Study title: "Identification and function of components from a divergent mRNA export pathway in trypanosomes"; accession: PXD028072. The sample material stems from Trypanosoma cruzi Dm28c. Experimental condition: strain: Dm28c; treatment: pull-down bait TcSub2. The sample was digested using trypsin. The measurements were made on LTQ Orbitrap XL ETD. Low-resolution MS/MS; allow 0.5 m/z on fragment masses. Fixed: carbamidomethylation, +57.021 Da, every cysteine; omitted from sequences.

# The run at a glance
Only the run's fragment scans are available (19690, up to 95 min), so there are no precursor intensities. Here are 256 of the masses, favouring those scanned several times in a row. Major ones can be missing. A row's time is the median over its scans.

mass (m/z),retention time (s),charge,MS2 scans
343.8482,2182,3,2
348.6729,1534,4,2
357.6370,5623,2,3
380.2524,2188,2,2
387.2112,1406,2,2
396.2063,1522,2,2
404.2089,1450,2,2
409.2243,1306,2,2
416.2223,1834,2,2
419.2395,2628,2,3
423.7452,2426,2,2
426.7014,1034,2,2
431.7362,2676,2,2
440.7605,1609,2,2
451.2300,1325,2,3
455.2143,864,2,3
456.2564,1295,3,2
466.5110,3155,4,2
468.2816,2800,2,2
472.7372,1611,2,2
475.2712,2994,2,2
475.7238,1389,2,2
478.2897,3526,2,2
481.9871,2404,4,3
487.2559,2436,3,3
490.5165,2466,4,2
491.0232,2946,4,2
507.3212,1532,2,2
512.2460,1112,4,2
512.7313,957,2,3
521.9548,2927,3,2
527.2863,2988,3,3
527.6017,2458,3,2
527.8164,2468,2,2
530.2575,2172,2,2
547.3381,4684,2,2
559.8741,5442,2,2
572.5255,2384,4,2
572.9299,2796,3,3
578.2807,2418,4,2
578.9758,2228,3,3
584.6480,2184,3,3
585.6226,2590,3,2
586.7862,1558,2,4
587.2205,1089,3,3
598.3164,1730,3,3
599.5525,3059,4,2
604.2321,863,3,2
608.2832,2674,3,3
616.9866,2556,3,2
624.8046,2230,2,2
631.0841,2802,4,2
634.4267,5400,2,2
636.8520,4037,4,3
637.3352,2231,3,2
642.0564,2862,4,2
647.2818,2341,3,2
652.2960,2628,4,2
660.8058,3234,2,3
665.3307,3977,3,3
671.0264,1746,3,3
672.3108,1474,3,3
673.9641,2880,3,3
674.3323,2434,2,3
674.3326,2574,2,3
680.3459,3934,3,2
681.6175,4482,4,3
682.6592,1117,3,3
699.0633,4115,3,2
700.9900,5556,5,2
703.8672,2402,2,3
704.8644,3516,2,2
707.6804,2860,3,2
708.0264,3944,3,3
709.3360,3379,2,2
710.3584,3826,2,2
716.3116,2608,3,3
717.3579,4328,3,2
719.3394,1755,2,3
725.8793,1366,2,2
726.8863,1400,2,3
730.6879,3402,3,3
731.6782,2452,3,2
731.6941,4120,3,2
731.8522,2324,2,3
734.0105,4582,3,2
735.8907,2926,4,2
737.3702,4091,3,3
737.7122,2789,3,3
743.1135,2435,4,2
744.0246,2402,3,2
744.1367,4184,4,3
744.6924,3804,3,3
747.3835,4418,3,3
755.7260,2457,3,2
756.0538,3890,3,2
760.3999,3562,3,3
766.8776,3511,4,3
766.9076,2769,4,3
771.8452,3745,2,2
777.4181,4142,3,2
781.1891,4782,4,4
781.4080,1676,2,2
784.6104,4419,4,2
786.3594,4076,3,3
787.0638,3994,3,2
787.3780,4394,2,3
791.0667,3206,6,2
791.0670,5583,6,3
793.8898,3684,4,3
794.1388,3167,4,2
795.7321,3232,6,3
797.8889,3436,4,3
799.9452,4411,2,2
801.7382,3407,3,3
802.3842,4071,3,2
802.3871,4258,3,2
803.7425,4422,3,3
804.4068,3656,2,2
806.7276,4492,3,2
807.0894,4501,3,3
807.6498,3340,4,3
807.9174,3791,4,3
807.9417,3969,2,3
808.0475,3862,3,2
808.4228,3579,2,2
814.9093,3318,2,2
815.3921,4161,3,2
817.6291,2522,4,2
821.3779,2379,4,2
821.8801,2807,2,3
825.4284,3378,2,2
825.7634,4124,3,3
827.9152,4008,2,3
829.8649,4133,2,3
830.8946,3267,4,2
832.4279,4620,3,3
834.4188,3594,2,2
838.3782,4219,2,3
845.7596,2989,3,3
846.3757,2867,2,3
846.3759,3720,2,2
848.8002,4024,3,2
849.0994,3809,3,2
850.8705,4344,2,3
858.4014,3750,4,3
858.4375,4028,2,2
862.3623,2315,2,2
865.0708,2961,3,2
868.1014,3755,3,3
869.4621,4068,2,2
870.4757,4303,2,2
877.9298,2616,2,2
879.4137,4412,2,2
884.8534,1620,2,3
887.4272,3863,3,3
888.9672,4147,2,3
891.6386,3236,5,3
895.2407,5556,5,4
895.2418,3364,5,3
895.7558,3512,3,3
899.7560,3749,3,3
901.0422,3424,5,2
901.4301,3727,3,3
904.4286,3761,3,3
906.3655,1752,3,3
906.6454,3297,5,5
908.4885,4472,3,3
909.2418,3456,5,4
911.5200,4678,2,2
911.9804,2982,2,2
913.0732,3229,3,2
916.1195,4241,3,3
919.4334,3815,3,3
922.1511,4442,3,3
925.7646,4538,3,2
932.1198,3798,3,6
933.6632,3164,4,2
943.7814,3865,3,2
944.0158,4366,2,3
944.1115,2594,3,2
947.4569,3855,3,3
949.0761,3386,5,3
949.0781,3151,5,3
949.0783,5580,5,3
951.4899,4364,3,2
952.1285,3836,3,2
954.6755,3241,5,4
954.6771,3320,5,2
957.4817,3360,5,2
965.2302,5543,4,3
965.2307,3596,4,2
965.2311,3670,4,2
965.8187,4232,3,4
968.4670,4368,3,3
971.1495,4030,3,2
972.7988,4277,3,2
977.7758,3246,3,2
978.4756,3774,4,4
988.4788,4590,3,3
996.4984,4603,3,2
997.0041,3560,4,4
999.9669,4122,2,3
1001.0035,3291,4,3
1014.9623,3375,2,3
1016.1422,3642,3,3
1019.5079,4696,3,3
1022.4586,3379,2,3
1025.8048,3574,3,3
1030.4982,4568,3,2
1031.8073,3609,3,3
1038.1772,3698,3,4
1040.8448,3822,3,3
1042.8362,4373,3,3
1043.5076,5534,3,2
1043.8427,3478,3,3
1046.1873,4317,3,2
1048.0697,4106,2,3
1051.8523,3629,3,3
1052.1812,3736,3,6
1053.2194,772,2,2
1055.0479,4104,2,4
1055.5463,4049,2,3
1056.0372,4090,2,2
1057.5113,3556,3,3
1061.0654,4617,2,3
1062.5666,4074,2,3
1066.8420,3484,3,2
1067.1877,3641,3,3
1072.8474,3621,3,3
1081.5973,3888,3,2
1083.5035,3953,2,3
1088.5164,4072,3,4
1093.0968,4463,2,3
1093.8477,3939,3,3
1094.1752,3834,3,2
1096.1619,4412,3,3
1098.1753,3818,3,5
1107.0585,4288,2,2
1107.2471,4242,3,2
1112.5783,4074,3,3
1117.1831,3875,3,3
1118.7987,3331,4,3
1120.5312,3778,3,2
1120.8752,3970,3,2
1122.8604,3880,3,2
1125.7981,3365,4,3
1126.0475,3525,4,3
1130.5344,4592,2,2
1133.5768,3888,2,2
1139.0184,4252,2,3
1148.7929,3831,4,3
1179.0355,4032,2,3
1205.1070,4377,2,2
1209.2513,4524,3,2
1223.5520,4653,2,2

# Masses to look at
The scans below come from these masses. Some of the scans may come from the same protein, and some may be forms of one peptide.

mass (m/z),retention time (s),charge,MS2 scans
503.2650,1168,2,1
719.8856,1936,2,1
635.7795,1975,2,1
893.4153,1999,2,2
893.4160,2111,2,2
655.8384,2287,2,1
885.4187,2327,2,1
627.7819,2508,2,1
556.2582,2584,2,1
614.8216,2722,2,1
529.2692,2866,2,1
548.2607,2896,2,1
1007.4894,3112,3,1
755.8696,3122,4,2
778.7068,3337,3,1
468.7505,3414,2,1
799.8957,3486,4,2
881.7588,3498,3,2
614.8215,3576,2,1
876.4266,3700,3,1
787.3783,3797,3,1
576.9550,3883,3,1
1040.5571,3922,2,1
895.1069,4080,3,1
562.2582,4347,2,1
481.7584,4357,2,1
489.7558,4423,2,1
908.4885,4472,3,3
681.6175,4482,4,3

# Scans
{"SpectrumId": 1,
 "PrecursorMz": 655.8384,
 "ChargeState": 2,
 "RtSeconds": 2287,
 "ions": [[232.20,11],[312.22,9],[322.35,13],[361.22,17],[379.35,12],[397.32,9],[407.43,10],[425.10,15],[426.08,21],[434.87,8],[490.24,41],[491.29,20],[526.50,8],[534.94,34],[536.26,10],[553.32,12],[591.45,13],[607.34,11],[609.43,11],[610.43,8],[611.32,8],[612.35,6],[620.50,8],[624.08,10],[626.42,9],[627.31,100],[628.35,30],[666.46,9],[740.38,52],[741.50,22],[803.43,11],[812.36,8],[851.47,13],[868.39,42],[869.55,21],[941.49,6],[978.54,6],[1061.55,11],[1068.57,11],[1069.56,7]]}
Ion assignments: y2 at 232.20, b3-H2O at 312.22, y3 at 361.22, y7++ at 434.87, y4 at 490.24, y9++ at 534.94, b5-H2O at 553.32, y10++ at 591.45, y5 at 627.31, y5 iso1 at 628.35, b6-H2O at 666.46, y6 at 740.38, y6 iso1 at 741.50, b7-H2O at 803.43, y7-NH3 at 851.47, y7 at 868.39, y7 iso1 at 869.55, b9-H2O at 1061.55, y9 at 1068.57, y9 iso1 at 1069.56
Sequences that fit: {"ELSIQIHEEGR": "confident, 99%"}
Protein: Probable eukaryotic initiation factor 4A (TCDM_00483, V5BS80)

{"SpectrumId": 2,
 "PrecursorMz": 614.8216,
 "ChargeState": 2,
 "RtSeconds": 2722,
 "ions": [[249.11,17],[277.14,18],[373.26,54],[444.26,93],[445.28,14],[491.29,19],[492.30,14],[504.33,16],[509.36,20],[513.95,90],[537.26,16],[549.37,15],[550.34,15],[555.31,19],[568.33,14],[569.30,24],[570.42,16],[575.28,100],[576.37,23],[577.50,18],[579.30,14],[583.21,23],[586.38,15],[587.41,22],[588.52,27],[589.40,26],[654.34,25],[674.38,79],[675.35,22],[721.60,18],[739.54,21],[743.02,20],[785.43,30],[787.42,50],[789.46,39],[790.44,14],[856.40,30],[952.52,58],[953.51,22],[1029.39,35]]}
Ion assignments: y3 at 373.26, y4 at 444.26, y4 iso1 at 445.28, y10++ at 513.95, b6-H2O at 537.26, b6 at 555.31, y5 at 575.28, y5 iso1 at 576.37, b7 at 654.34, y6 at 674.38, y6 iso1 at 675.35, b8 at 785.43, y7 at 787.42, b9 at 856.40, b10 at 953.51
Sequences that fit: {"S(fo)SPAALVMAPTR": "unlikely, 35%", "SS(fo)PAALVMAPTR": "unlikely, 35%", "(fo)-SSPAALVMAPTR": "unlikely, 15%"}
Protein: Probable eukaryotic initiation factor 4A (TCDM_00483, V5BS80)

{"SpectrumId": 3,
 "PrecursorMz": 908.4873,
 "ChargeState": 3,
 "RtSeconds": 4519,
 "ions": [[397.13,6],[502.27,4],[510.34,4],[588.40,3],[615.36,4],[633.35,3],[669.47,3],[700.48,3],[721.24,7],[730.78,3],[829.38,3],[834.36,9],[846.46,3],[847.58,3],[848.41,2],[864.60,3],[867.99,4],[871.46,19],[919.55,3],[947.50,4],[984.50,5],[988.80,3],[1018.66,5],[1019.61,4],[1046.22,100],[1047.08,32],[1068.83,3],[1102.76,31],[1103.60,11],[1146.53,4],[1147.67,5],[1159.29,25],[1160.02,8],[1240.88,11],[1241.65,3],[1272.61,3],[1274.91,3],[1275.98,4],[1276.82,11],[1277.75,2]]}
Ion assignments: b5-H2O at 502.27, b6 at 633.35, y20++ at 1046.22, y21++ at 1102.76, y22++ at 1159.29, y23++ at 1240.88
Sequences that fit: {"TAAYLIPLVSSILSNVTPNHQGQGSR": "probable, 90%"}
Protein: Probable eukaryotic initiation factor 4A (TCDM_00483, V5BS80)

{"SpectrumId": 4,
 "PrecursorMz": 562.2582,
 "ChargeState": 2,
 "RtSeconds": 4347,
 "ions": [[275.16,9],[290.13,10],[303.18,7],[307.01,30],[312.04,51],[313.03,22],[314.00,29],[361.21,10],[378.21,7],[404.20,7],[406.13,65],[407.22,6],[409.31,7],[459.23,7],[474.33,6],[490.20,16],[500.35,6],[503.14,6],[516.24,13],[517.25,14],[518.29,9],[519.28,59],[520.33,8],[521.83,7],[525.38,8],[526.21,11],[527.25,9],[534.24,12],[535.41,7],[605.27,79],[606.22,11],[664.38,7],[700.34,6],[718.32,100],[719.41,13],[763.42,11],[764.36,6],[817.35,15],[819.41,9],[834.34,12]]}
Ion assignments: y2 at 290.13, y5++ at 303.18, b2 at 307.01, y3 at 361.21, a3 at 378.21, b3 at 406.13, b3 iso1 at 407.22, y7++ at 409.31, y4 at 490.20, b4 at 519.28, b4 iso1 at 520.33, y5 at 605.27, y5 iso1 at 606.22, y6-H2O at 700.34, y6 at 718.32, y6 iso1 at 719.41, b6 at 763.42, b6 iso1 at 764.36, y7 at 817.35, b7 at 834.34
Sequences that fit: {"(fo)-FMVLDEADR": "probable, 90%"}
Protein: Probable eukaryotic initiation factor 4A (TCDM_00483, V5BS80)

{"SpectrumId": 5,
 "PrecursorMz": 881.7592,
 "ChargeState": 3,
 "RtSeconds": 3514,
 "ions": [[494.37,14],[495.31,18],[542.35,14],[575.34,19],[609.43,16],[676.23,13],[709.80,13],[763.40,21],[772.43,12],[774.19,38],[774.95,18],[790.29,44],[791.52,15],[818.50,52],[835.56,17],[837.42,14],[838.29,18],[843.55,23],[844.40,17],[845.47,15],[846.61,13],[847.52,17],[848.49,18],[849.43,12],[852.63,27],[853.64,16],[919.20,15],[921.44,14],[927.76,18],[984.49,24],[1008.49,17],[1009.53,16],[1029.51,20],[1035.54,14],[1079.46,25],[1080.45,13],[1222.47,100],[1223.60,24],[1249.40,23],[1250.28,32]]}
Ion assignments: y5 at 575.34, y6 at 676.23, b13++ at 709.80, b7 at 763.40, y7-H2O at 772.43, y7 at 790.29, b15++ at 818.50, a8 at 848.49, y8 at 921.44, b17++ at 927.76, b18++ at 984.49, y9 at 1008.49, y10 at 1079.46, y10 iso1 at 1080.45, b23++ at 1249.40
Sequences that fit: {"VHISPNDIPPMESFASMNTPM(ox)ALK": "probable, 90%"}
Protein: Probable eukaryotic initiation factor 4A (TCDM_00483, V5BS80)

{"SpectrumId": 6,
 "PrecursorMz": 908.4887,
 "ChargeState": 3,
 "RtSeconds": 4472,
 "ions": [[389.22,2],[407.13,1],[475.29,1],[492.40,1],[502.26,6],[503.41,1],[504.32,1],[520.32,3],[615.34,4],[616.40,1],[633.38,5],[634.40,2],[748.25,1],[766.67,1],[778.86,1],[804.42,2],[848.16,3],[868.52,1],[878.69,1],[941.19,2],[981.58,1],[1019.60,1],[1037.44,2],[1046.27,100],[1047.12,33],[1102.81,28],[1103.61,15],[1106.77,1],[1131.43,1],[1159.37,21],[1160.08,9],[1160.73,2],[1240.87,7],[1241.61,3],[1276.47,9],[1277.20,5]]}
The same precursor as scan 3. The peaks in common include scan 3's b6, y20++, y21++, y22++ and y23++.
Ion assignments: b5-H2O at 502.26, b5-H2O iso1 at 503.41, b5 at 520.32, b6 at 633.38, b6 iso1 at 634.40, y16++ at 848.16, y18++ at 941.19, y20++ at 1046.27, y21++ at 1102.81, y22++ at 1159.37, y23++ at 1240.87, y24++ at 1276.47
Sequences that fit: {"TAAYLIPLVSSILSNVTPNHQGQGSR": "probable, 90%"}
Protein: Probable eukaryotic initiation factor 4A (TCDM_00483, V5BS80)

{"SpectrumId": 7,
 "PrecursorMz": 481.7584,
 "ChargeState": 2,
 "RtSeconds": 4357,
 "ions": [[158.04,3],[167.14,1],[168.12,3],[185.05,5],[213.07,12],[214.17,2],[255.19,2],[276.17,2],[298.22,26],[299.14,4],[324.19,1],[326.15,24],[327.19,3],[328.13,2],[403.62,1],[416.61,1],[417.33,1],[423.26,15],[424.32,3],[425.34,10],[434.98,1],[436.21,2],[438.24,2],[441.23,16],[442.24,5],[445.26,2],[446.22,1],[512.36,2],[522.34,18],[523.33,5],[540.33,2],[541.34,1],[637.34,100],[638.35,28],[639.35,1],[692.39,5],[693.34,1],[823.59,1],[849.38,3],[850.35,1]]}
Ion assignments: y1-NH3 at 158.04, y2 at 276.17, a2 at 298.22, b2 at 326.15, y3 or b3-H2O at 423.26, b3 at 441.23, b3 iso1 at 442.24, a4 at 512.36, y4 at 522.34, y4 iso1 at 523.33, b4 at 540.33, y5 at 637.34, y5 iso1 at 638.35
Sequences that fit: {"(+26)-LWDVFTR": "possible, 40%"}
Protein: Probable eukaryotic initiation factor 4A (TCDM_00483, V5BS80), if the peptide is right

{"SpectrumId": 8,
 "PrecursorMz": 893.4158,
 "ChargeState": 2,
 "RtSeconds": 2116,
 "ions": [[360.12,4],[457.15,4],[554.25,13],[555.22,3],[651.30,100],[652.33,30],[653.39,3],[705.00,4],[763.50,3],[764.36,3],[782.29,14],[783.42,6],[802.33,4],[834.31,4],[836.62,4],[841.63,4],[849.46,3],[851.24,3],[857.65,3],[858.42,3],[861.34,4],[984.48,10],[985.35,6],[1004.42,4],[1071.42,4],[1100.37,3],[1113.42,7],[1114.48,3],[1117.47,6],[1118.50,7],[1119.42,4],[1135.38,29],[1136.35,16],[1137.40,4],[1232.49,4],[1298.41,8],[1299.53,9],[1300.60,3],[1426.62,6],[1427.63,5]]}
Ion assignments: y4 at 457.15, y5 at 554.25, y5 iso1 at 555.22, y6 at 651.30, y6 iso1 at 652.33, y14++ at 763.50, y7 at 782.29, y7 iso1 at 783.42, b7 at 802.33, a8 at 861.34, y9 at 984.48, y9 iso1 at 985.35, b9 at 1004.42, y10 at 1113.42, y10 iso1 at 1114.48, b10-H2O at 1117.47, b10-NH3 at 1118.50, b10-NH3 iso1 at 1119.42, b10 at 1135.38, b10 iso1 at 1136.35, b11 at 1232.49, y12 at 1298.41
Sequences that fit: {"M(ox)IVQGQESDMPPPGQR": "confident, 99%"}
Protein: Probable eukaryotic initiation factor 4A (TCDM_00483, V5BS80)

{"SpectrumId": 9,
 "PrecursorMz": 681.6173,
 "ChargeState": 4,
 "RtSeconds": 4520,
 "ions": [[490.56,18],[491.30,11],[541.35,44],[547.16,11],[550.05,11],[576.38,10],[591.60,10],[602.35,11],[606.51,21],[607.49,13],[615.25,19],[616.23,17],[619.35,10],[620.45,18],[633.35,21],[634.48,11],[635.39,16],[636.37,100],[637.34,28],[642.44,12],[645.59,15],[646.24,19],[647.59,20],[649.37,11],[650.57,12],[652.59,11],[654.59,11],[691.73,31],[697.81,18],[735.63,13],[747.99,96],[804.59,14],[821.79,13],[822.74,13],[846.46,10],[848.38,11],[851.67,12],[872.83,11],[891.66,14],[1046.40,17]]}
Ion assignments: y10++ at 541.35, b6 at 633.35, b6 iso1 at 634.48, y13++ at 691.73, y14++ at 747.99, y15++ at 804.59, b17++ at 872.83, y17++ at 891.66, y20++ or b20++ at 1046.40
Sequences that fit: {"TAAYLIPLVSSILSNVTPNHQGQGSR": "probable, 90%"}
Protein: Probable eukaryotic initiation factor 4A (TCDM_00483, V5BS80)

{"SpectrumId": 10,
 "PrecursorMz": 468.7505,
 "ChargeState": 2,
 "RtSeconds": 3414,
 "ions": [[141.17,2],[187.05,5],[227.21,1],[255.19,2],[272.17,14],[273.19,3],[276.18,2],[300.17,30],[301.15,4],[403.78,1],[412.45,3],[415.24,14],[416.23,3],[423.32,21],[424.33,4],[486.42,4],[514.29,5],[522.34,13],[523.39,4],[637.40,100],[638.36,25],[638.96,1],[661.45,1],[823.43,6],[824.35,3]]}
Ion assignments: a2 at 272.17, y2 at 276.18, b2 at 300.17, y6++ at 412.45, b3 at 415.24, b3 iso1 at 416.23, y3 at 423.32, y3 iso1 at 424.33, b4 at 514.29, y4 at 522.34, y4 iso1 at 523.39, y5 at 637.40, y5 iso1 at 638.36, b5 at 661.45, y6 at 823.43, y6 iso1 at 824.35
Sequences that fit: {"LWDVFTR": "confident, 99%"}
Protein: Probable eukaryotic initiation factor 4A (TCDM_00483, V5BS80)

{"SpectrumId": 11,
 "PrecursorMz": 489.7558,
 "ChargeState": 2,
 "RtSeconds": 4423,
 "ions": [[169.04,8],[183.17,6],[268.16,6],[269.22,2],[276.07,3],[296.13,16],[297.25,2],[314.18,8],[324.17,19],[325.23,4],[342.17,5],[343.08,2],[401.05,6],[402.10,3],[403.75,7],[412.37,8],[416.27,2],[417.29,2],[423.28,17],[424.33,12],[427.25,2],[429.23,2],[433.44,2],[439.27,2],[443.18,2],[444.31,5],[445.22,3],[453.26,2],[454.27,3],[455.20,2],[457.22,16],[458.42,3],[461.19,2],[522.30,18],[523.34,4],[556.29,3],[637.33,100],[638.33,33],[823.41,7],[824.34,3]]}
Against scan 10, the neutral mass is about 42.01 Da heavier. Recurring here: scan 10's y2, y3, y4, y5, y6 and y6++. Shifted by that mass: that scan's b2 to 342.17, b3 to 457.22, b4 to 556.29.
Ion assignments: y2 at 276.07, a2 at 314.18, b2-H2O at 324.17, b2 at 342.17, y6++ at 412.37, y3 at 423.28, a3 at 429.23, b3-H2O at 439.27, b3 at 457.22, y4 at 522.30, y4 iso1 at 523.34, b4 at 556.29, y5 at 637.33, y5 iso1 at 638.33, y6 at 823.41, y6 iso1 at 824.34
Sequences that fit: {"(ac)-LWDVFTR": "likely, 80%"}
Protein: Probable eukaryotic initiation factor 4A (TCDM_00483, V5BS80), if the peptide is right

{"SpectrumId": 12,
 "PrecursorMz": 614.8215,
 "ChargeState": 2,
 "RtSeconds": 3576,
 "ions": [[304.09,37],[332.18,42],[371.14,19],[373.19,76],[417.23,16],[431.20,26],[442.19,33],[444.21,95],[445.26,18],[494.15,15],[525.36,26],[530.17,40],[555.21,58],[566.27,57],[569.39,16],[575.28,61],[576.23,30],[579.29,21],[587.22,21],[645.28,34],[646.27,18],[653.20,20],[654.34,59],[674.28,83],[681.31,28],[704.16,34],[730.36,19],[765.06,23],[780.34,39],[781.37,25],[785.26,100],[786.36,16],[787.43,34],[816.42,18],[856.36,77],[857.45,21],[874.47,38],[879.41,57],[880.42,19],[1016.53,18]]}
Ion assignments: b4 at 371.14, y3 at 373.19, b5 at 442.19, y4 at 444.21, y4 iso1 at 445.26, b6 at 555.21, y5 at 575.28, y5 iso1 at 576.23, b7 at 654.34, y6 at 674.28, b8 at 785.26, b8 iso1 at 786.36, y7 at 787.43, b9 at 856.36, b9 iso1 at 857.45
Sequences that fit: {"(fo)-SSPAALVMAPTR": "likely, 75%", "S(fo)SPAALVMAPTR": "unlikely, 5%", "SS(fo)PAALVMAPTR": "unlikely, 5%"}
Protein: Probable eukaryotic initiation factor 4A (TCDM_00483, V5BS80)

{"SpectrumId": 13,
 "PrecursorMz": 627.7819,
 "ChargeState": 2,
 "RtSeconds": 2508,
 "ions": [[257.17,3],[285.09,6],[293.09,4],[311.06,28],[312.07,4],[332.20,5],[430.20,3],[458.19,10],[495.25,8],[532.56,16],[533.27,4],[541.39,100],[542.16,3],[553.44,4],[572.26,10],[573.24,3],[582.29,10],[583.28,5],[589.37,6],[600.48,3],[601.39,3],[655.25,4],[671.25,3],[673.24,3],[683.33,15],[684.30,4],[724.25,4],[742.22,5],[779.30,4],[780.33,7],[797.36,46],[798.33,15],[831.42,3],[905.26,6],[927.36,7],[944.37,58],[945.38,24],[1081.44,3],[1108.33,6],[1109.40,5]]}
Ion assignments: y2-H2O at 257.17, b2-H2O at 293.09, b2 at 311.06, y3 at 332.20, a3 at 430.20, b3 at 458.19, y4 at 495.25, y9++ at 541.39, b4 at 572.26, b4 iso1 at 573.24, y5 at 582.29, y5 iso1 at 583.28, b5-H2O at 655.25, b5 at 673.24, y6 at 683.33, y6 iso1 at 684.30, b6-H2O at 742.22, y7-H2O at 779.30, y7-NH3 at 780.33, y7 at 797.36, y7 iso1 at 798.33, b7-H2O at 905.26, y8-NH3 at 927.36, y8 at 944.37, y8 iso1 at 945.38, y9 at 1081.44, b9 at 1108.33, b9 iso1 at 1109.40
Sequences that fit: {"(ac)-MHFNTSYGQK": "confident, 99%"}
Protein: Probable eukaryotic initiation factor 4A (TCDM_00483, V5BS80)

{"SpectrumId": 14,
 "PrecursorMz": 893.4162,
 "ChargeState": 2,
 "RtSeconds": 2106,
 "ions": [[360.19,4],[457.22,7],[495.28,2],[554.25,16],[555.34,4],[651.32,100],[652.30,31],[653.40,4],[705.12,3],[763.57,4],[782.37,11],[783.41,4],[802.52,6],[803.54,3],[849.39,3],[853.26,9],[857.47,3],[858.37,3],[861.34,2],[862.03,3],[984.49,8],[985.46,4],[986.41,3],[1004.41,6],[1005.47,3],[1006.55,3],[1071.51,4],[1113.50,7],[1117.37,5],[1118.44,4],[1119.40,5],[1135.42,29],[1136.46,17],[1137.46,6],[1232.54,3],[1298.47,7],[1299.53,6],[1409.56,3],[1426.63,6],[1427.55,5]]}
The same precursor as scan 8 and at about the same time. The peaks in common include scan 8's y4, y5, y6, y7, y9, y10, y12 and y14++.
Ion assignments: y4 at 457.22, y5 at 554.25, y5 iso1 at 555.34, y6 at 651.32, y6 iso1 at 652.30, y14++ at 763.57, y7 at 782.37, y7 iso1 at 783.41, a8 at 861.34, y9 at 984.49, y9 iso1 at 985.46, b9 at 1004.41, b9 iso1 at 1005.47, y10 at 1113.50, b10-H2O at 1117.37, b10 at 1135.42, b10 iso1 at 1136.46, b11 at 1232.54, y12 at 1298.47, y12 iso1 at 1299.53
Sequences that fit: {"M(ox)IVQGQESDMPPPGQR": "confident, 99%"}
Protein: Probable eukaryotic initiation factor 4A (TCDM_00483, V5BS80)

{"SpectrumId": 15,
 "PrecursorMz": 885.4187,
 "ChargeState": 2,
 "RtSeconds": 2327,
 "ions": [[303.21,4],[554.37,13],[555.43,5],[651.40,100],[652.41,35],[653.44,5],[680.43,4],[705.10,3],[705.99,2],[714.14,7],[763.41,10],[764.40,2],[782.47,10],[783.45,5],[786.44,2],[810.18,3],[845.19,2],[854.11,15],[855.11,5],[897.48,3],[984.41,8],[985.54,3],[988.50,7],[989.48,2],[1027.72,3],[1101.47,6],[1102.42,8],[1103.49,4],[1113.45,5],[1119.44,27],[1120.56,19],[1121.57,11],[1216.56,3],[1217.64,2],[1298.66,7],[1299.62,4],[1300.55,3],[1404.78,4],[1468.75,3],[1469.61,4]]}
Relative to scan 8, this peptide measures about 15.99 Da lighter. The peaks in common include that scan's y5, y6, y7, y9, y10, y12 and y14++. Shifted by that mass: scan 8's b7 to 786.44, b9 to 988.50, b10 to 1119.44, b11 to 1216.56.
Ion assignments: y2 at 303.21, y5 at 554.37, y5 iso1 at 555.43, y6 at 651.40, y6 iso1 at 652.41, y14++ at 763.41, y7 at 782.47, y7 iso1 at 783.45, b7 at 786.44, y8 at 897.48, y9 at 984.41, y9 iso1 at 985.54, b9 at 988.50, b9 iso1 at 989.48, b10-H2O at 1101.47, b10-NH3 at 1102.42, b10-NH3 iso1 at 1103.49, y10 at 1113.45, b10 at 1119.44, b10 iso1 at 1120.56, b11 at 1216.56, b11 iso1 at 1217.64, y12 at 1298.66, y12 iso1 at 1299.62
Sequences that fit: {"MIVQGQESDMPPPGQR": "confident, 99%"}
Protein: Probable eukaryotic initiation factor 4A (TCDM_00483, V5BS80)

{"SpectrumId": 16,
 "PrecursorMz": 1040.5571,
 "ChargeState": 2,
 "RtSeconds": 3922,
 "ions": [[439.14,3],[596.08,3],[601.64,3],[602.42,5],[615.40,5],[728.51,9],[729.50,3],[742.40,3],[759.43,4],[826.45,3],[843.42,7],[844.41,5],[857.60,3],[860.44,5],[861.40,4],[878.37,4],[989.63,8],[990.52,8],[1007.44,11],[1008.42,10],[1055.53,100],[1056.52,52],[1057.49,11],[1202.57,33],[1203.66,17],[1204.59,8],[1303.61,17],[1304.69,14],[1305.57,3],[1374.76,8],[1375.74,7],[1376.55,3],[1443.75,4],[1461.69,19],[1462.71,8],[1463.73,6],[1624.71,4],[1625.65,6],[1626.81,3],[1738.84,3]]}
Ion assignments: b4-NH3 at 439.14, y5 at 615.40, y6 at 728.51, y6 iso1 at 729.50, b7-H2O at 759.43, y7 at 857.60, b8-H2O at 860.44, b8 at 878.37, b9-H2O at 1007.44, y9 at 1055.53, y9 iso1 at 1056.52, y10 at 1202.57, y10 iso1 at 1203.66, y11 at 1303.61, y11 iso1 at 1304.69, y12 at 1374.76, y12 iso1 at 1375.74, y13-H2O at 1443.75, y13 at 1461.69, y13 iso1 at 1462.71, y14 at 1624.71
Sequences that fit: {"QTLLYSATFPTEIQQLAR": "confident, 99%"}
Protein: Probable eukaryotic initiation factor 4A (TCDM_00483, V5BS80)

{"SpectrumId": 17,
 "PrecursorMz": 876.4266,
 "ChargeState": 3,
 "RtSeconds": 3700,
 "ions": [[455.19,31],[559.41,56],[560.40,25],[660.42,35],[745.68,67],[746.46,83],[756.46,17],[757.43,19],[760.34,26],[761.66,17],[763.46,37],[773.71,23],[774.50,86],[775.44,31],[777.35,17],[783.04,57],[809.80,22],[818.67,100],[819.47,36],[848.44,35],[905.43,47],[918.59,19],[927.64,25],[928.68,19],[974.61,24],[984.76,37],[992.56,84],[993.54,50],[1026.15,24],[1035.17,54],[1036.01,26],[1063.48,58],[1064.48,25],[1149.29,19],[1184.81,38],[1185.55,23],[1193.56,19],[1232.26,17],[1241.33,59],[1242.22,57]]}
Compared with scan 5, this peptide measures about 16.00 Da lighter. The peaks in common include that scan's b7, b15++, b17++ and b18++. Shifted by that mass, divided by the ion's charge: that scan's b23++ to 1241.33, y5 to 559.41, y6 to 660.42, y7 to 774.50, y8 to 905.43.
Ion assignments: y5 at 559.41, y5 iso1 at 560.40, y6 at 660.42, y7-H2O at 756.46, y7-NH3 at 757.43, b7 at 763.46, y7 at 774.50, y7 iso1 at 775.44, b14++ at 783.04, b15++ at 818.67, y8 at 905.43, b17-H2O++ at 918.59, b17++ at 927.64, y9-H2O at 974.61, b18++ at 984.76, y9 at 992.56, y9 iso1 at 993.54, b19-H2O++ at 1026.15, b19++ at 1035.17, y10 at 1063.48, y10 iso1 at 1064.48, b21++ at 1149.29, b22++ at 1184.81, y11-NH3 at 1193.56, b23-H2O++ at 1232.26, b23++ at 1241.33
Sequences that fit: {"VHISPNDIPPMESFASMNTPMALK": "probable, 90%"}
Protein: Probable eukaryotic initiation factor 4A (TCDM_00483, V5BS80)

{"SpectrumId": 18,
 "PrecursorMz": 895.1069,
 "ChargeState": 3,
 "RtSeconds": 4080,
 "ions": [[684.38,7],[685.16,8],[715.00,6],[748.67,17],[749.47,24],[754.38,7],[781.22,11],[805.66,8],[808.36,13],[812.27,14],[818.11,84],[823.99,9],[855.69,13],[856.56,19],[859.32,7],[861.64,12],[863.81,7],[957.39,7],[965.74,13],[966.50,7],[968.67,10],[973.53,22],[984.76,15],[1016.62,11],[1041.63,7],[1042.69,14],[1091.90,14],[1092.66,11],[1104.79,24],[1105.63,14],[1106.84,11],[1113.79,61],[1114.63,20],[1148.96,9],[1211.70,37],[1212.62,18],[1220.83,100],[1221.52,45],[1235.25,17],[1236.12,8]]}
Ion assignments: b13++ at 749.47, b7 at 754.38, y9-NH3 at 859.32, y18++ at 965.74, b18++ at 968.67, y10 at 973.53, b20++ at 1091.90, b21++ at 1148.96, b23-H2O++ at 1211.70, b23++ at 1220.83, y23++ at 1235.25
Sequences that fit: {"DVPPPFTPQFQWGGRPGAFVNGSPQ": "likely, 70%"}
Protein: Probable eukaryotic initiation factor 4A (TCDM_00483, V5BS80), if the peptide is right

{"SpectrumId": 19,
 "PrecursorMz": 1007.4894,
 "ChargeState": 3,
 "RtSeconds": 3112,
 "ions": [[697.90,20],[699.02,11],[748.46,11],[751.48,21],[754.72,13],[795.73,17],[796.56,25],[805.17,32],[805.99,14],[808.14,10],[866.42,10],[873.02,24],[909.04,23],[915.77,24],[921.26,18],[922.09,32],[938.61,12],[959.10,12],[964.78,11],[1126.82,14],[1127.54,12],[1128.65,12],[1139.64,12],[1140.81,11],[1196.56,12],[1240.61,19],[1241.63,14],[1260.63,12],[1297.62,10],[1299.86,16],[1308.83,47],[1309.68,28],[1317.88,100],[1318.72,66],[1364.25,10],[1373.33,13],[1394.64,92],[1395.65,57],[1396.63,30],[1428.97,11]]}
Ion assignments: y12++ at 697.90, y13++ at 748.46, y6 at 751.48, b13-H2O++ at 805.17, y7 at 866.42, b16-H2O++ at 938.61, y24+++ at 964.78, y9 at 1127.54, y10 at 1240.61, y11 at 1297.62, y22-H2O++ at 1308.83, y22++ at 1317.88, y12 at 1394.64, y12 iso1 at 1395.65
Sequences that fit: {"EEKPEEEIFKEHTPGINFDQYEAIK": "probable, 90%"}
Protein: Probable eukaryotic initiation factor 4A (TCDM_00483, V5BS80)

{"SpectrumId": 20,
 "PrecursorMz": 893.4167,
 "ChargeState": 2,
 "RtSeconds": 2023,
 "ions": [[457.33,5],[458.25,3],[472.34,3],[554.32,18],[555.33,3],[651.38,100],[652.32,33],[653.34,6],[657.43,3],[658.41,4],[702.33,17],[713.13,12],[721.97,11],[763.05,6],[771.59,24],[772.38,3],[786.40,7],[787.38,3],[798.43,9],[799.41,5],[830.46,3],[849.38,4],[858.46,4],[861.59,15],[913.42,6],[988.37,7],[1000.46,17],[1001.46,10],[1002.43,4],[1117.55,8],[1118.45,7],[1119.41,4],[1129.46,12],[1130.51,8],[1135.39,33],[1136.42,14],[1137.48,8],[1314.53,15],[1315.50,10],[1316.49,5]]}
Same precursor as scan 14. A modification may sit on another residue here, which would move the fragments between the two sites. The peaks in common include scan 14's b10, y5 and y6.
Ion assignments: b4 at 472.34, y5 at 554.32, y5 iso1 at 555.33, y6 at 651.38, y6 iso1 at 652.32, b6 at 657.43, y13++ at 721.97, y14++ at 771.59, b7 at 786.40, b7 iso1 at 787.38, y7 at 798.43, y7 iso1 at 799.41, y8 at 913.42, b9 at 988.37, y9 at 1000.46, y9 iso1 at 1001.46, b10-H2O at 1117.55, y10 at 1129.46, y10 iso1 at 1130.51, b10 at 1135.39, b10 iso1 at 1136.42, y12 at 1314.53, y12 iso1 at 1315.50
Sequences that fit: {"MIVQGQESDM(ox)PPPGQR": "confident, 99%"}
Protein: Probable eukaryotic initiation factor 4A (TCDM_00483, V5BS80)

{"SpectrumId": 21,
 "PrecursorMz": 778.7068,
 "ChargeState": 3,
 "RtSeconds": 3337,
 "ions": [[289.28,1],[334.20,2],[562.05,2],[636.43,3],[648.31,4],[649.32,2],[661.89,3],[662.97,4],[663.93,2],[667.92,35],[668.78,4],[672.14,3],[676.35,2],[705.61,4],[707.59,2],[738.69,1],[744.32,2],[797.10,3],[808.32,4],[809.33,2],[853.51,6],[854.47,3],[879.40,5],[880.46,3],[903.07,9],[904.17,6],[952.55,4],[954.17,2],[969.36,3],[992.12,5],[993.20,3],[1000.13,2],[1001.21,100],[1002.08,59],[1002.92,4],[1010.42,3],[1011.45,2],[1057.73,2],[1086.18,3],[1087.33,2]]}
Ion assignments: y7 at 648.31, y7 iso1 at 649.32, b12++ at 662.97, y19+++ at 667.92, y15++ at 797.10, y8 at 808.32, y8 iso1 at 809.33, y16++ at 853.51, y17++ at 903.07, y18++ at 952.55, y19++ at 1001.21, y10 at 1010.42, y10 iso1 at 1011.45
Sequences that fit: {"YGIPVVLCGHDLMACAQTGSGK": "confident, 99%"}
Protein: Probable eukaryotic initiation factor 4A (TCDM_00483, V5BS80)

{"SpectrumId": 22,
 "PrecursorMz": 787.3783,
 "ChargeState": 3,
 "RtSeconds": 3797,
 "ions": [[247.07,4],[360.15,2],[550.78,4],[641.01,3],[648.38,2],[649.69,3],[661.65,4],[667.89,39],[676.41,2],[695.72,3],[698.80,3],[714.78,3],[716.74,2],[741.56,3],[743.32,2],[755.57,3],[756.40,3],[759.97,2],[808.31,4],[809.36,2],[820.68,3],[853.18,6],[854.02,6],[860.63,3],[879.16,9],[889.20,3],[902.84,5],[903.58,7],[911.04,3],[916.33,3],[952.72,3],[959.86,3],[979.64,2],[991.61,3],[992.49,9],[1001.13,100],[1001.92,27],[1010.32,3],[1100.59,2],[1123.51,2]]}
Against scan 21, this peptide measures about 26.01 Da heavier. Shared peaks include that scan's y7, y8, y10, y17++, y19++ and y19+++.
Ion assignments: b2 at 247.07, b3 at 360.15, y7 at 648.38, y19+++ at 667.89, y14++ at 716.74, b13++ at 741.56, y8 at 808.31, y8 iso1 at 809.36, y9 at 879.16, y17++ at 902.84, y19++ at 1001.13, y10 at 1010.32, y11 at 1123.51
Sequences that fit: {"(+26)-YGIPVVLCGHDLMACAQTGSGK": "probable, 85%"}
Protein: Probable eukaryotic initiation factor 4A (TCDM_00483, V5BS80)

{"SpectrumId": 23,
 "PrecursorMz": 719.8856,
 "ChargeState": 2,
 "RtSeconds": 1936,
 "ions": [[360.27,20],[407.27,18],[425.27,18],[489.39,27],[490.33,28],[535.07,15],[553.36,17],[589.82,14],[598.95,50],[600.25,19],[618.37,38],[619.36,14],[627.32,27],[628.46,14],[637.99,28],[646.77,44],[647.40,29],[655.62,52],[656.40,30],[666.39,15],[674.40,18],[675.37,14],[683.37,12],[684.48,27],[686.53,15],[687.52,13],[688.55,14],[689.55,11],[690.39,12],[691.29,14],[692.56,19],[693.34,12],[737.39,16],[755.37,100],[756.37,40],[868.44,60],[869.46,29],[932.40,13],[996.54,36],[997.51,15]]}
Compared with scan 1, the neutral mass is about 128.09 Da heavier. Shifted by that mass: that scan's y2 to 360.27 (y3 here), y3 to 489.39 (y4 here), y4 to 618.37 (y5 here), y5 to 755.37 (y6 here), y6 to 868.44 (y7 here).
Ion assignments: y3 at 360.27, b4-H2O at 425.27, y4 at 489.39, b5-H2O at 553.36, y10++ at 598.95, y5 at 618.37, y5 iso1 at 619.36, y11++ at 655.62, b6-H2O at 666.39, b6 at 684.48, y6-H2O at 737.39, y6 at 755.37, y6 iso1 at 756.37, y7 at 868.44, y7 iso1 at 869.46, y8 at 996.54, y8 iso1 at 997.51
Sequences that fit: {"ELSIQIHEEGRK": "confident, 99%"}
Protein: Probable eukaryotic initiation factor 4A (TCDM_00483, V5BS80)

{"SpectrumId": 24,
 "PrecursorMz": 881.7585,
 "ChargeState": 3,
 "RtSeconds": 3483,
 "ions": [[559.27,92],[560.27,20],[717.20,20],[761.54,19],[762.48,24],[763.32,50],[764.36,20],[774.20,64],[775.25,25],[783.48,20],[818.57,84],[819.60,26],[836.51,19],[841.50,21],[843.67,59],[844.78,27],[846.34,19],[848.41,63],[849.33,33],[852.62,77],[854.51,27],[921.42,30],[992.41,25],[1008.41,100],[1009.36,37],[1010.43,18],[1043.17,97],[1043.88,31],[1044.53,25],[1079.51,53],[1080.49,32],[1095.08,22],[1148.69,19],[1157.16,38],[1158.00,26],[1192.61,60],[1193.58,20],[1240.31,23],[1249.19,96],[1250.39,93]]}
Same precursor as scan 5. A modification may sit on another residue here, which would move the fragments between the two sites. The peaks in common include scan 5's b7, b15++, b23++, y8, y9 and y10.
Ion assignments: y5 at 559.27, y5 iso1 at 560.27, b7 at 763.32, b7 iso1 at 764.36, b15++ at 818.57, y8 at 921.42, b18++ at 992.41, y9 at 1008.41, y9 iso1 at 1009.36, b19++ at 1043.17, y10 at 1079.51, y10 iso1 at 1080.49, y20-H2O++ at 1095.08, b21++ at 1157.16, b22++ at 1192.61, b23++ at 1249.19
Sequences that fit: {"VHISPNDIPPMESFASM(ox)NTPMALK": "probable, 90%"}
Protein: Probable eukaryotic initiation factor 4A (TCDM_00483, V5BS80)

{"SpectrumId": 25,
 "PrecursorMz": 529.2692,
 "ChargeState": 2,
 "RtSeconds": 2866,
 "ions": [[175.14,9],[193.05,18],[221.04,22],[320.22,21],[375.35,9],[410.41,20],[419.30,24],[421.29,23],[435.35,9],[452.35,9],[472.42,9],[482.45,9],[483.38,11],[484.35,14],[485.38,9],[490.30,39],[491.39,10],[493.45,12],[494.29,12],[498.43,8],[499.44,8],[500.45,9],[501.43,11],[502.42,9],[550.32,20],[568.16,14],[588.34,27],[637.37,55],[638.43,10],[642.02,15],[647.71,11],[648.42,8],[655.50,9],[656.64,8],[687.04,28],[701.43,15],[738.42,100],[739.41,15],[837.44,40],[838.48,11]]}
Ion assignments: y1 at 175.14, a2 at 193.05, b2 at 221.04, b3 at 320.22, y3 at 375.35, y7++ at 419.30, b4 at 421.29, y4 at 490.30, y4 iso1 at 491.39, b5-H2O at 550.32, y5 at 637.37, y5 iso1 at 638.43, y6 at 738.42, y6 iso1 at 739.41, y7 at 837.44, y7 iso1 at 838.48
Sequences that fit: {"GYVTFS(fo)SIR": "possible, 55%", "GYVTFSS(fo)IR": "unlikely, 35%"}
Protein: Probable eukaryotic initiation factor 4A (TCDM_00483, V5BS80)

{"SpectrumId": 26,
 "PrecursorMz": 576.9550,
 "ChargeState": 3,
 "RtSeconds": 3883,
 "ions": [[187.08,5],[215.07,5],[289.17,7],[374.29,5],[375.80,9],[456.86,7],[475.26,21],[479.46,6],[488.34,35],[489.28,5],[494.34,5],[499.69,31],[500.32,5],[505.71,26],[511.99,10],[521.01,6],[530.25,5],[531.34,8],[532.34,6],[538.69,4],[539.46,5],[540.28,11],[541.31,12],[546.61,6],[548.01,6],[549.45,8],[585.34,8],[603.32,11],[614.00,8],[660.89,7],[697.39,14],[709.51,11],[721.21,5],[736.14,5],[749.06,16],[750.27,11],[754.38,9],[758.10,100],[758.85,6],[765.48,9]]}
Ion assignments: a2 at 187.08, b2 at 215.07, y3 at 289.17, y6++ at 375.80, y4 at 475.26, y8++ at 488.34, y9++ at 538.69, y5-H2O at 585.34, y5 at 603.32, y11++ at 660.89, y12++ at 709.51, b7 at 754.38, y13++ at 758.10
Sequences that fit: {"DVPPPFTPQFQWGGR": "confident, 99%"}
Protein: Probable eukaryotic initiation factor 4A (TCDM_00483, V5BS80)

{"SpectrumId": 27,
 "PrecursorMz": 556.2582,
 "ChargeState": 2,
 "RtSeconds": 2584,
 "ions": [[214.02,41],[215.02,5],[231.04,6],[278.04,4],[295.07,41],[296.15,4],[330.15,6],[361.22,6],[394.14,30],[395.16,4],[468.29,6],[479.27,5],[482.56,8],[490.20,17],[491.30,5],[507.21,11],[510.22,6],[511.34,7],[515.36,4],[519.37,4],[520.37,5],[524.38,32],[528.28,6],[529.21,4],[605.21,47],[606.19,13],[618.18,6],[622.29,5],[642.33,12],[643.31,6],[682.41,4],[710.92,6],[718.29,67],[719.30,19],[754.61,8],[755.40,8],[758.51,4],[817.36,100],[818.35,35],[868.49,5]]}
Against scan 4, this peptide measures about 12.00 Da lighter. Shared peaks include that scan's y3, y4, y5, y6 and y7. Shifted by that mass: that scan's b2 to 295.07, b3 to 394.14, b4 to 507.21.
Ion assignments: b2-NH3 at 278.04, b2 at 295.07, y3 at 361.22, b3 at 394.14, b3 iso1 at 395.16, a4 at 479.27, y4 at 490.20, y4 iso1 at 491.30, b4 at 507.21, y5 at 605.21, y5 iso1 at 606.19, b5 at 622.29, y6 at 718.29, y6 iso1 at 719.30, y7 at 817.36, y7 iso1 at 818.35
Sequences that fit: {"FM(ox)VLDEADR": "confident, 99%"}
Protein: Probable eukaryotic initiation factor 4A (TCDM_00483, V5BS80)

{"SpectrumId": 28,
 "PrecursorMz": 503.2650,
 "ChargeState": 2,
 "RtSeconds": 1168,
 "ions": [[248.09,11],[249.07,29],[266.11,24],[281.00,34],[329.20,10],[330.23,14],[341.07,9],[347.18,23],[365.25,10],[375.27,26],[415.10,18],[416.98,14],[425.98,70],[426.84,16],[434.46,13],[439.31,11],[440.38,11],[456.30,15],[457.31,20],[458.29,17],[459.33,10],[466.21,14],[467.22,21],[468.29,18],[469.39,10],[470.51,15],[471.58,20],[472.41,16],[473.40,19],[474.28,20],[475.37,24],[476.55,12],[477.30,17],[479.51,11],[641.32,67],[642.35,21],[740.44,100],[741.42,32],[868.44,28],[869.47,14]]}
Ion assignments: b2-H2O at 248.09, b2-NH3 at 249.07, b2 at 266.11, b3-H2O at 347.18, b3 at 365.25, y3 at 375.27, a4 at 474.28, y5 at 641.32, y5 iso1 at 642.35, y6 at 740.44, y6 iso1 at 741.42, y7 at 868.44, y7 iso1 at 869.47
Sequences that fit: {"HQVHELSR": "confident, 98%"}
Protein: Probable eukaryotic initiation factor 4A (TCDM_00483, V5BS80)

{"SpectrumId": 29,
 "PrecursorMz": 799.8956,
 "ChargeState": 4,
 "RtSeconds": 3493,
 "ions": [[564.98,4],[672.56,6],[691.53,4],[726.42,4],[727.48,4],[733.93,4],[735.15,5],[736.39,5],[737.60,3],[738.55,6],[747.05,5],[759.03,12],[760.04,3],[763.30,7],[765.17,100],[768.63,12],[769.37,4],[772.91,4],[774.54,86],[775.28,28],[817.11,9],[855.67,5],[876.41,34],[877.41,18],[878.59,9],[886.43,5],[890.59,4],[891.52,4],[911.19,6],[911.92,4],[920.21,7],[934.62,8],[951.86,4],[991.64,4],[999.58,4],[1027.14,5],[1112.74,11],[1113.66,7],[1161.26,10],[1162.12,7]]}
Ion assignments: b7 at 763.30, y21-H2O+++ at 768.63, y15++ at 817.11, b8 at 876.41, b8 iso1 at 877.41, y16++ at 890.59, y20++ at 1112.74, y21++ at 1161.26
Sequences that fit: {"VHISPNDIPPMESFASMNTPMALKENVAR": "probable, 90%"}
Protein: Probable eukaryotic initiation factor 4A (TCDM_00483, V5BS80)

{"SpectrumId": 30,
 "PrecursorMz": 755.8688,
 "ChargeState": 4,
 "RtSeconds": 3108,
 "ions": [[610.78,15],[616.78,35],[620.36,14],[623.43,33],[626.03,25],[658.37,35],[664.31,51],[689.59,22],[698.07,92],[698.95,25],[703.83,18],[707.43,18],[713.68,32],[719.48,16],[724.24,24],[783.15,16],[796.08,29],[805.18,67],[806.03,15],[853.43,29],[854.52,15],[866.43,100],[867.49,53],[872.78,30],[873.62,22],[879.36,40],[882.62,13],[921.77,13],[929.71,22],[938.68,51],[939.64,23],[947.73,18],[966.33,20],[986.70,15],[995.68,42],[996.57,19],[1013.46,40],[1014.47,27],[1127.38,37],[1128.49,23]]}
The same neutral mass as scan 19, in a different charge state and at about the same time. Shared peaks include scan 19's y7, y9 and y12++.
Ion assignments: y5 at 623.43, y12++ at 698.07, b6-H2O at 724.24, b7-H2O or b14-H2O++ at 853.43, y7 at 866.43, y7 iso1 at 867.49, b16++ at 947.73, b8-H2O at 966.33, y8 at 1013.46, y8 iso1 at 1014.47, y9 at 1127.38, y9 iso1 at 1128.49
Sequences that fit: {"EEKPEEEIFKEHTPGINFDQYEAIK": "probable, 90%"}
Protein: Probable eukaryotic initiation factor 4A (TCDM_00483, V5BS80)

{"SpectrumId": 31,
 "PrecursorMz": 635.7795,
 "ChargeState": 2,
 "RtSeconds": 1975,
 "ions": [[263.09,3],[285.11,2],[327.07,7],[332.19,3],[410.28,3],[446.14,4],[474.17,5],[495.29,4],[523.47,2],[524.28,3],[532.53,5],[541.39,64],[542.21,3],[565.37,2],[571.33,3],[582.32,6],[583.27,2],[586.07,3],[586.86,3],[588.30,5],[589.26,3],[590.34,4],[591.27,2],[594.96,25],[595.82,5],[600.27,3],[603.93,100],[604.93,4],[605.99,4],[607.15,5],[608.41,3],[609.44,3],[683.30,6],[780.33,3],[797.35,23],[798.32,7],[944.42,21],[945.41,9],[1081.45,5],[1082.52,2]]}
Against scan 13, this peptide measures about 16.00 Da heavier. Shared peaks include scan 13's y3, y4, y5, y6, y7, y8, y9 and y9++. Moved by the same mass: that scan's b2 to 327.07, b3 to 474.17, b4 to 588.30.
Ion assignments: b2 at 327.07, y3 at 332.19, a3 at 446.14, b3 at 474.17, y4 at 495.29, y9++ at 541.39, y5-NH3 at 565.37, y5 at 582.32, y5 iso1 at 583.27, b4 at 588.30, y6 at 683.30, y7-NH3 at 780.33, y7 at 797.35, y7 iso1 at 798.32, y8 at 944.42, y8 iso1 at 945.41, y9 at 1081.45, y9 iso1 at 1082.52
Sequences that fit: {"(ac)-M(ox)HFNTSYGQK": "confident, 99%"}
Protein: Probable eukaryotic initiation factor 4A (TCDM_00483, V5BS80)

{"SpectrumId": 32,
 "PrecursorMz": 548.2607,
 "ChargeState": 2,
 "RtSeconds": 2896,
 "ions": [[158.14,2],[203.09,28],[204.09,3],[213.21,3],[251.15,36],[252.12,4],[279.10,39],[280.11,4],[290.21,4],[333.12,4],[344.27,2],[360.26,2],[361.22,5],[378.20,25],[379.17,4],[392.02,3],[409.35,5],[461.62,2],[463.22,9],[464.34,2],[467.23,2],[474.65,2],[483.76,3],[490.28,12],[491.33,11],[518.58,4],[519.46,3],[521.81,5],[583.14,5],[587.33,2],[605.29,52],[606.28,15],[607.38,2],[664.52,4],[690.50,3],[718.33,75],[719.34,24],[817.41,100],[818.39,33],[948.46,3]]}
Against scan 27, this peptide measures about 15.99 Da lighter. The peaks in common include that scan's y3, y4, y5, y6 and y7. Shifted by that mass: that scan's b2 to 279.10, b3 to 378.20, b4 to 491.33.
Ion assignments: y1-NH3 at 158.14, a2 at 251.15, b2 at 279.10, y2 at 290.21, y3-NH3 at 344.27, b3-H2O at 360.26, y3 at 361.22, b3 at 378.20, b3 iso1 at 379.17, y7++ at 409.35, a4 at 463.22, y8++ at 474.65, y4 at 490.28, b4 at 491.33, y5-H2O at 587.33, y5 at 605.29, y6 at 718.33, y6 iso1 at 719.34, y7 at 817.41, y7 iso1 at 818.39, y8 at 948.46
Sequences that fit: {"FMVLDEADR": "confident, 99%"}
Protein: Probable eukaryotic initiation factor 4A (TCDM_00483, V5BS80)

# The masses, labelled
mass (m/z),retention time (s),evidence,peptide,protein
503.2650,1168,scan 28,HQVHELSR,Probable eukaryotic initiation factor 4A (V5BS80)
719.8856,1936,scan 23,ELSIQIHEEGRK,Probable eukaryotic initiation factor 4A (V5BS80)
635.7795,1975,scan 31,(ac)-M(ox)HFNTSYGQK,Probable eukaryotic initiation factor 4A (V5BS80)
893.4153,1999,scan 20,MIVQGQESDM(ox)PPPGQR,Probable eukaryotic initiation factor 4A (V5BS80)
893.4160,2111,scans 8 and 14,M(ox)IVQGQESDMPPPGQR,Probable eukaryotic initiation factor 4A (V5BS80)
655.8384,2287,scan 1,ELSIQIHEEGR,Probable eukaryotic initiation factor 4A (V5BS80)
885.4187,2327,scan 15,MIVQGQESDMPPPGQR,Probable eukaryotic initiation factor 4A (V5BS80)
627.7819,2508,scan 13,(ac)-MHFNTSYGQK,Probable eukaryotic initiation factor 4A (V5BS80)
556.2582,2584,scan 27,FM(ox)VLDEADR,Probable eukaryotic initiation factor 4A (V5BS80)
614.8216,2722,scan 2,S(fo)SPAALVMAPTR (site uncertain),Probable eukaryotic initiation factor 4A (V5BS80)
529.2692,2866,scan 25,GYVTFS(fo)SIR (site uncertain),Probable eukaryotic initiation factor 4A (V5BS80)
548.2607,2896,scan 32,FMVLDEADR,Probable eukaryotic initiation factor 4A (V5BS80)
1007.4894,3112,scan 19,EEKPEEEIFKEHTPGINFDQYEAIK,Probable eukaryotic initiation factor 4A (V5BS80)
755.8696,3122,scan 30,EEKPEEEIFKEHTPGINFDQYEAIK,Probable eukaryotic initiation factor 4A (V5BS80)
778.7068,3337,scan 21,YGIPVVLCGHDLMACAQTGSGK,Probable eukaryotic initiation factor 4A (V5BS80)
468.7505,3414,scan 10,LWDVFTR,Probable eukaryotic initiation factor 4A (V5BS80)
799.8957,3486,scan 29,VHISPNDIPPMESFASMNTPMALKENVAR,Probable eukaryotic initiation factor 4A (V5BS80)
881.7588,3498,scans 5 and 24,VHISPNDIPPMESFASM(ox)NTPMALK,Probable eukaryotic initiation factor 4A (V5BS80)
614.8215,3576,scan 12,(fo)-SSPAALVMAPTR (site uncertain),Probable eukaryotic initiation factor 4A (V5BS80)
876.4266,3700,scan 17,VHISPNDIPPMESFASMNTPMALK,Probable eukaryotic initiation factor 4A (V5BS80)
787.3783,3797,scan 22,(+26)-YGIPVVLCGHDLMACAQTGSGK,Probable eukaryotic initiation factor 4A (V5BS80)
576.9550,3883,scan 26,DVPPPFTPQFQWGGR,Probable eukaryotic initiation factor 4A (V5BS80)
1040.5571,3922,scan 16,QTLLYSATFPTEIQQLAR,Probable eukaryotic initiation factor 4A (V5BS80)
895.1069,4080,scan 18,DVPPPFTPQFQWGGRPGAFVNGSPQ (uncertain),"Probable eukaryotic initiation factor 4A (V5BS80), if the peptide is right"
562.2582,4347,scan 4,(fo)-FMVLDEADR,Probable eukaryotic initiation factor 4A (V5BS80)
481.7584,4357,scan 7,(+26)-LWDVFTR (only a guess),"Probable eukaryotic initiation factor 4A (V5BS80), if the peptide is right"
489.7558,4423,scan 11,(ac)-LWDVFTR (uncertain),"Probable eukaryotic initiation factor 4A (V5BS80), if the peptide is right"
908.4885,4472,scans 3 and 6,TAAYLIPLVSSILSNVTPNHQGQGSR,Probable eukaryotic initiation factor 4A (V5BS80)
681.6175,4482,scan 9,TAAYLIPLVSSILSNVTPNHQGQGSR,Probable eukaryotic initiation factor 4A (V5BS80)

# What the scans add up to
- Scans 1, 2, 3, 4, 5, 6, 8, 9, 10, 12, 13, 14, 15, 16, 17, 19, 20, 21, 22, 23, 24, 25, 26, 27, 28, 29, 30, 31 and 32: 16 peptides of Probable eukaryotic initiation factor 4A (TCDM_00483, V5BS80). These scans cover residues 1-25, 95-148, 160-231, 251-258, 270-294 and 306-339 of its 631 residues. Scans 7, 11 and 18 may belong here too.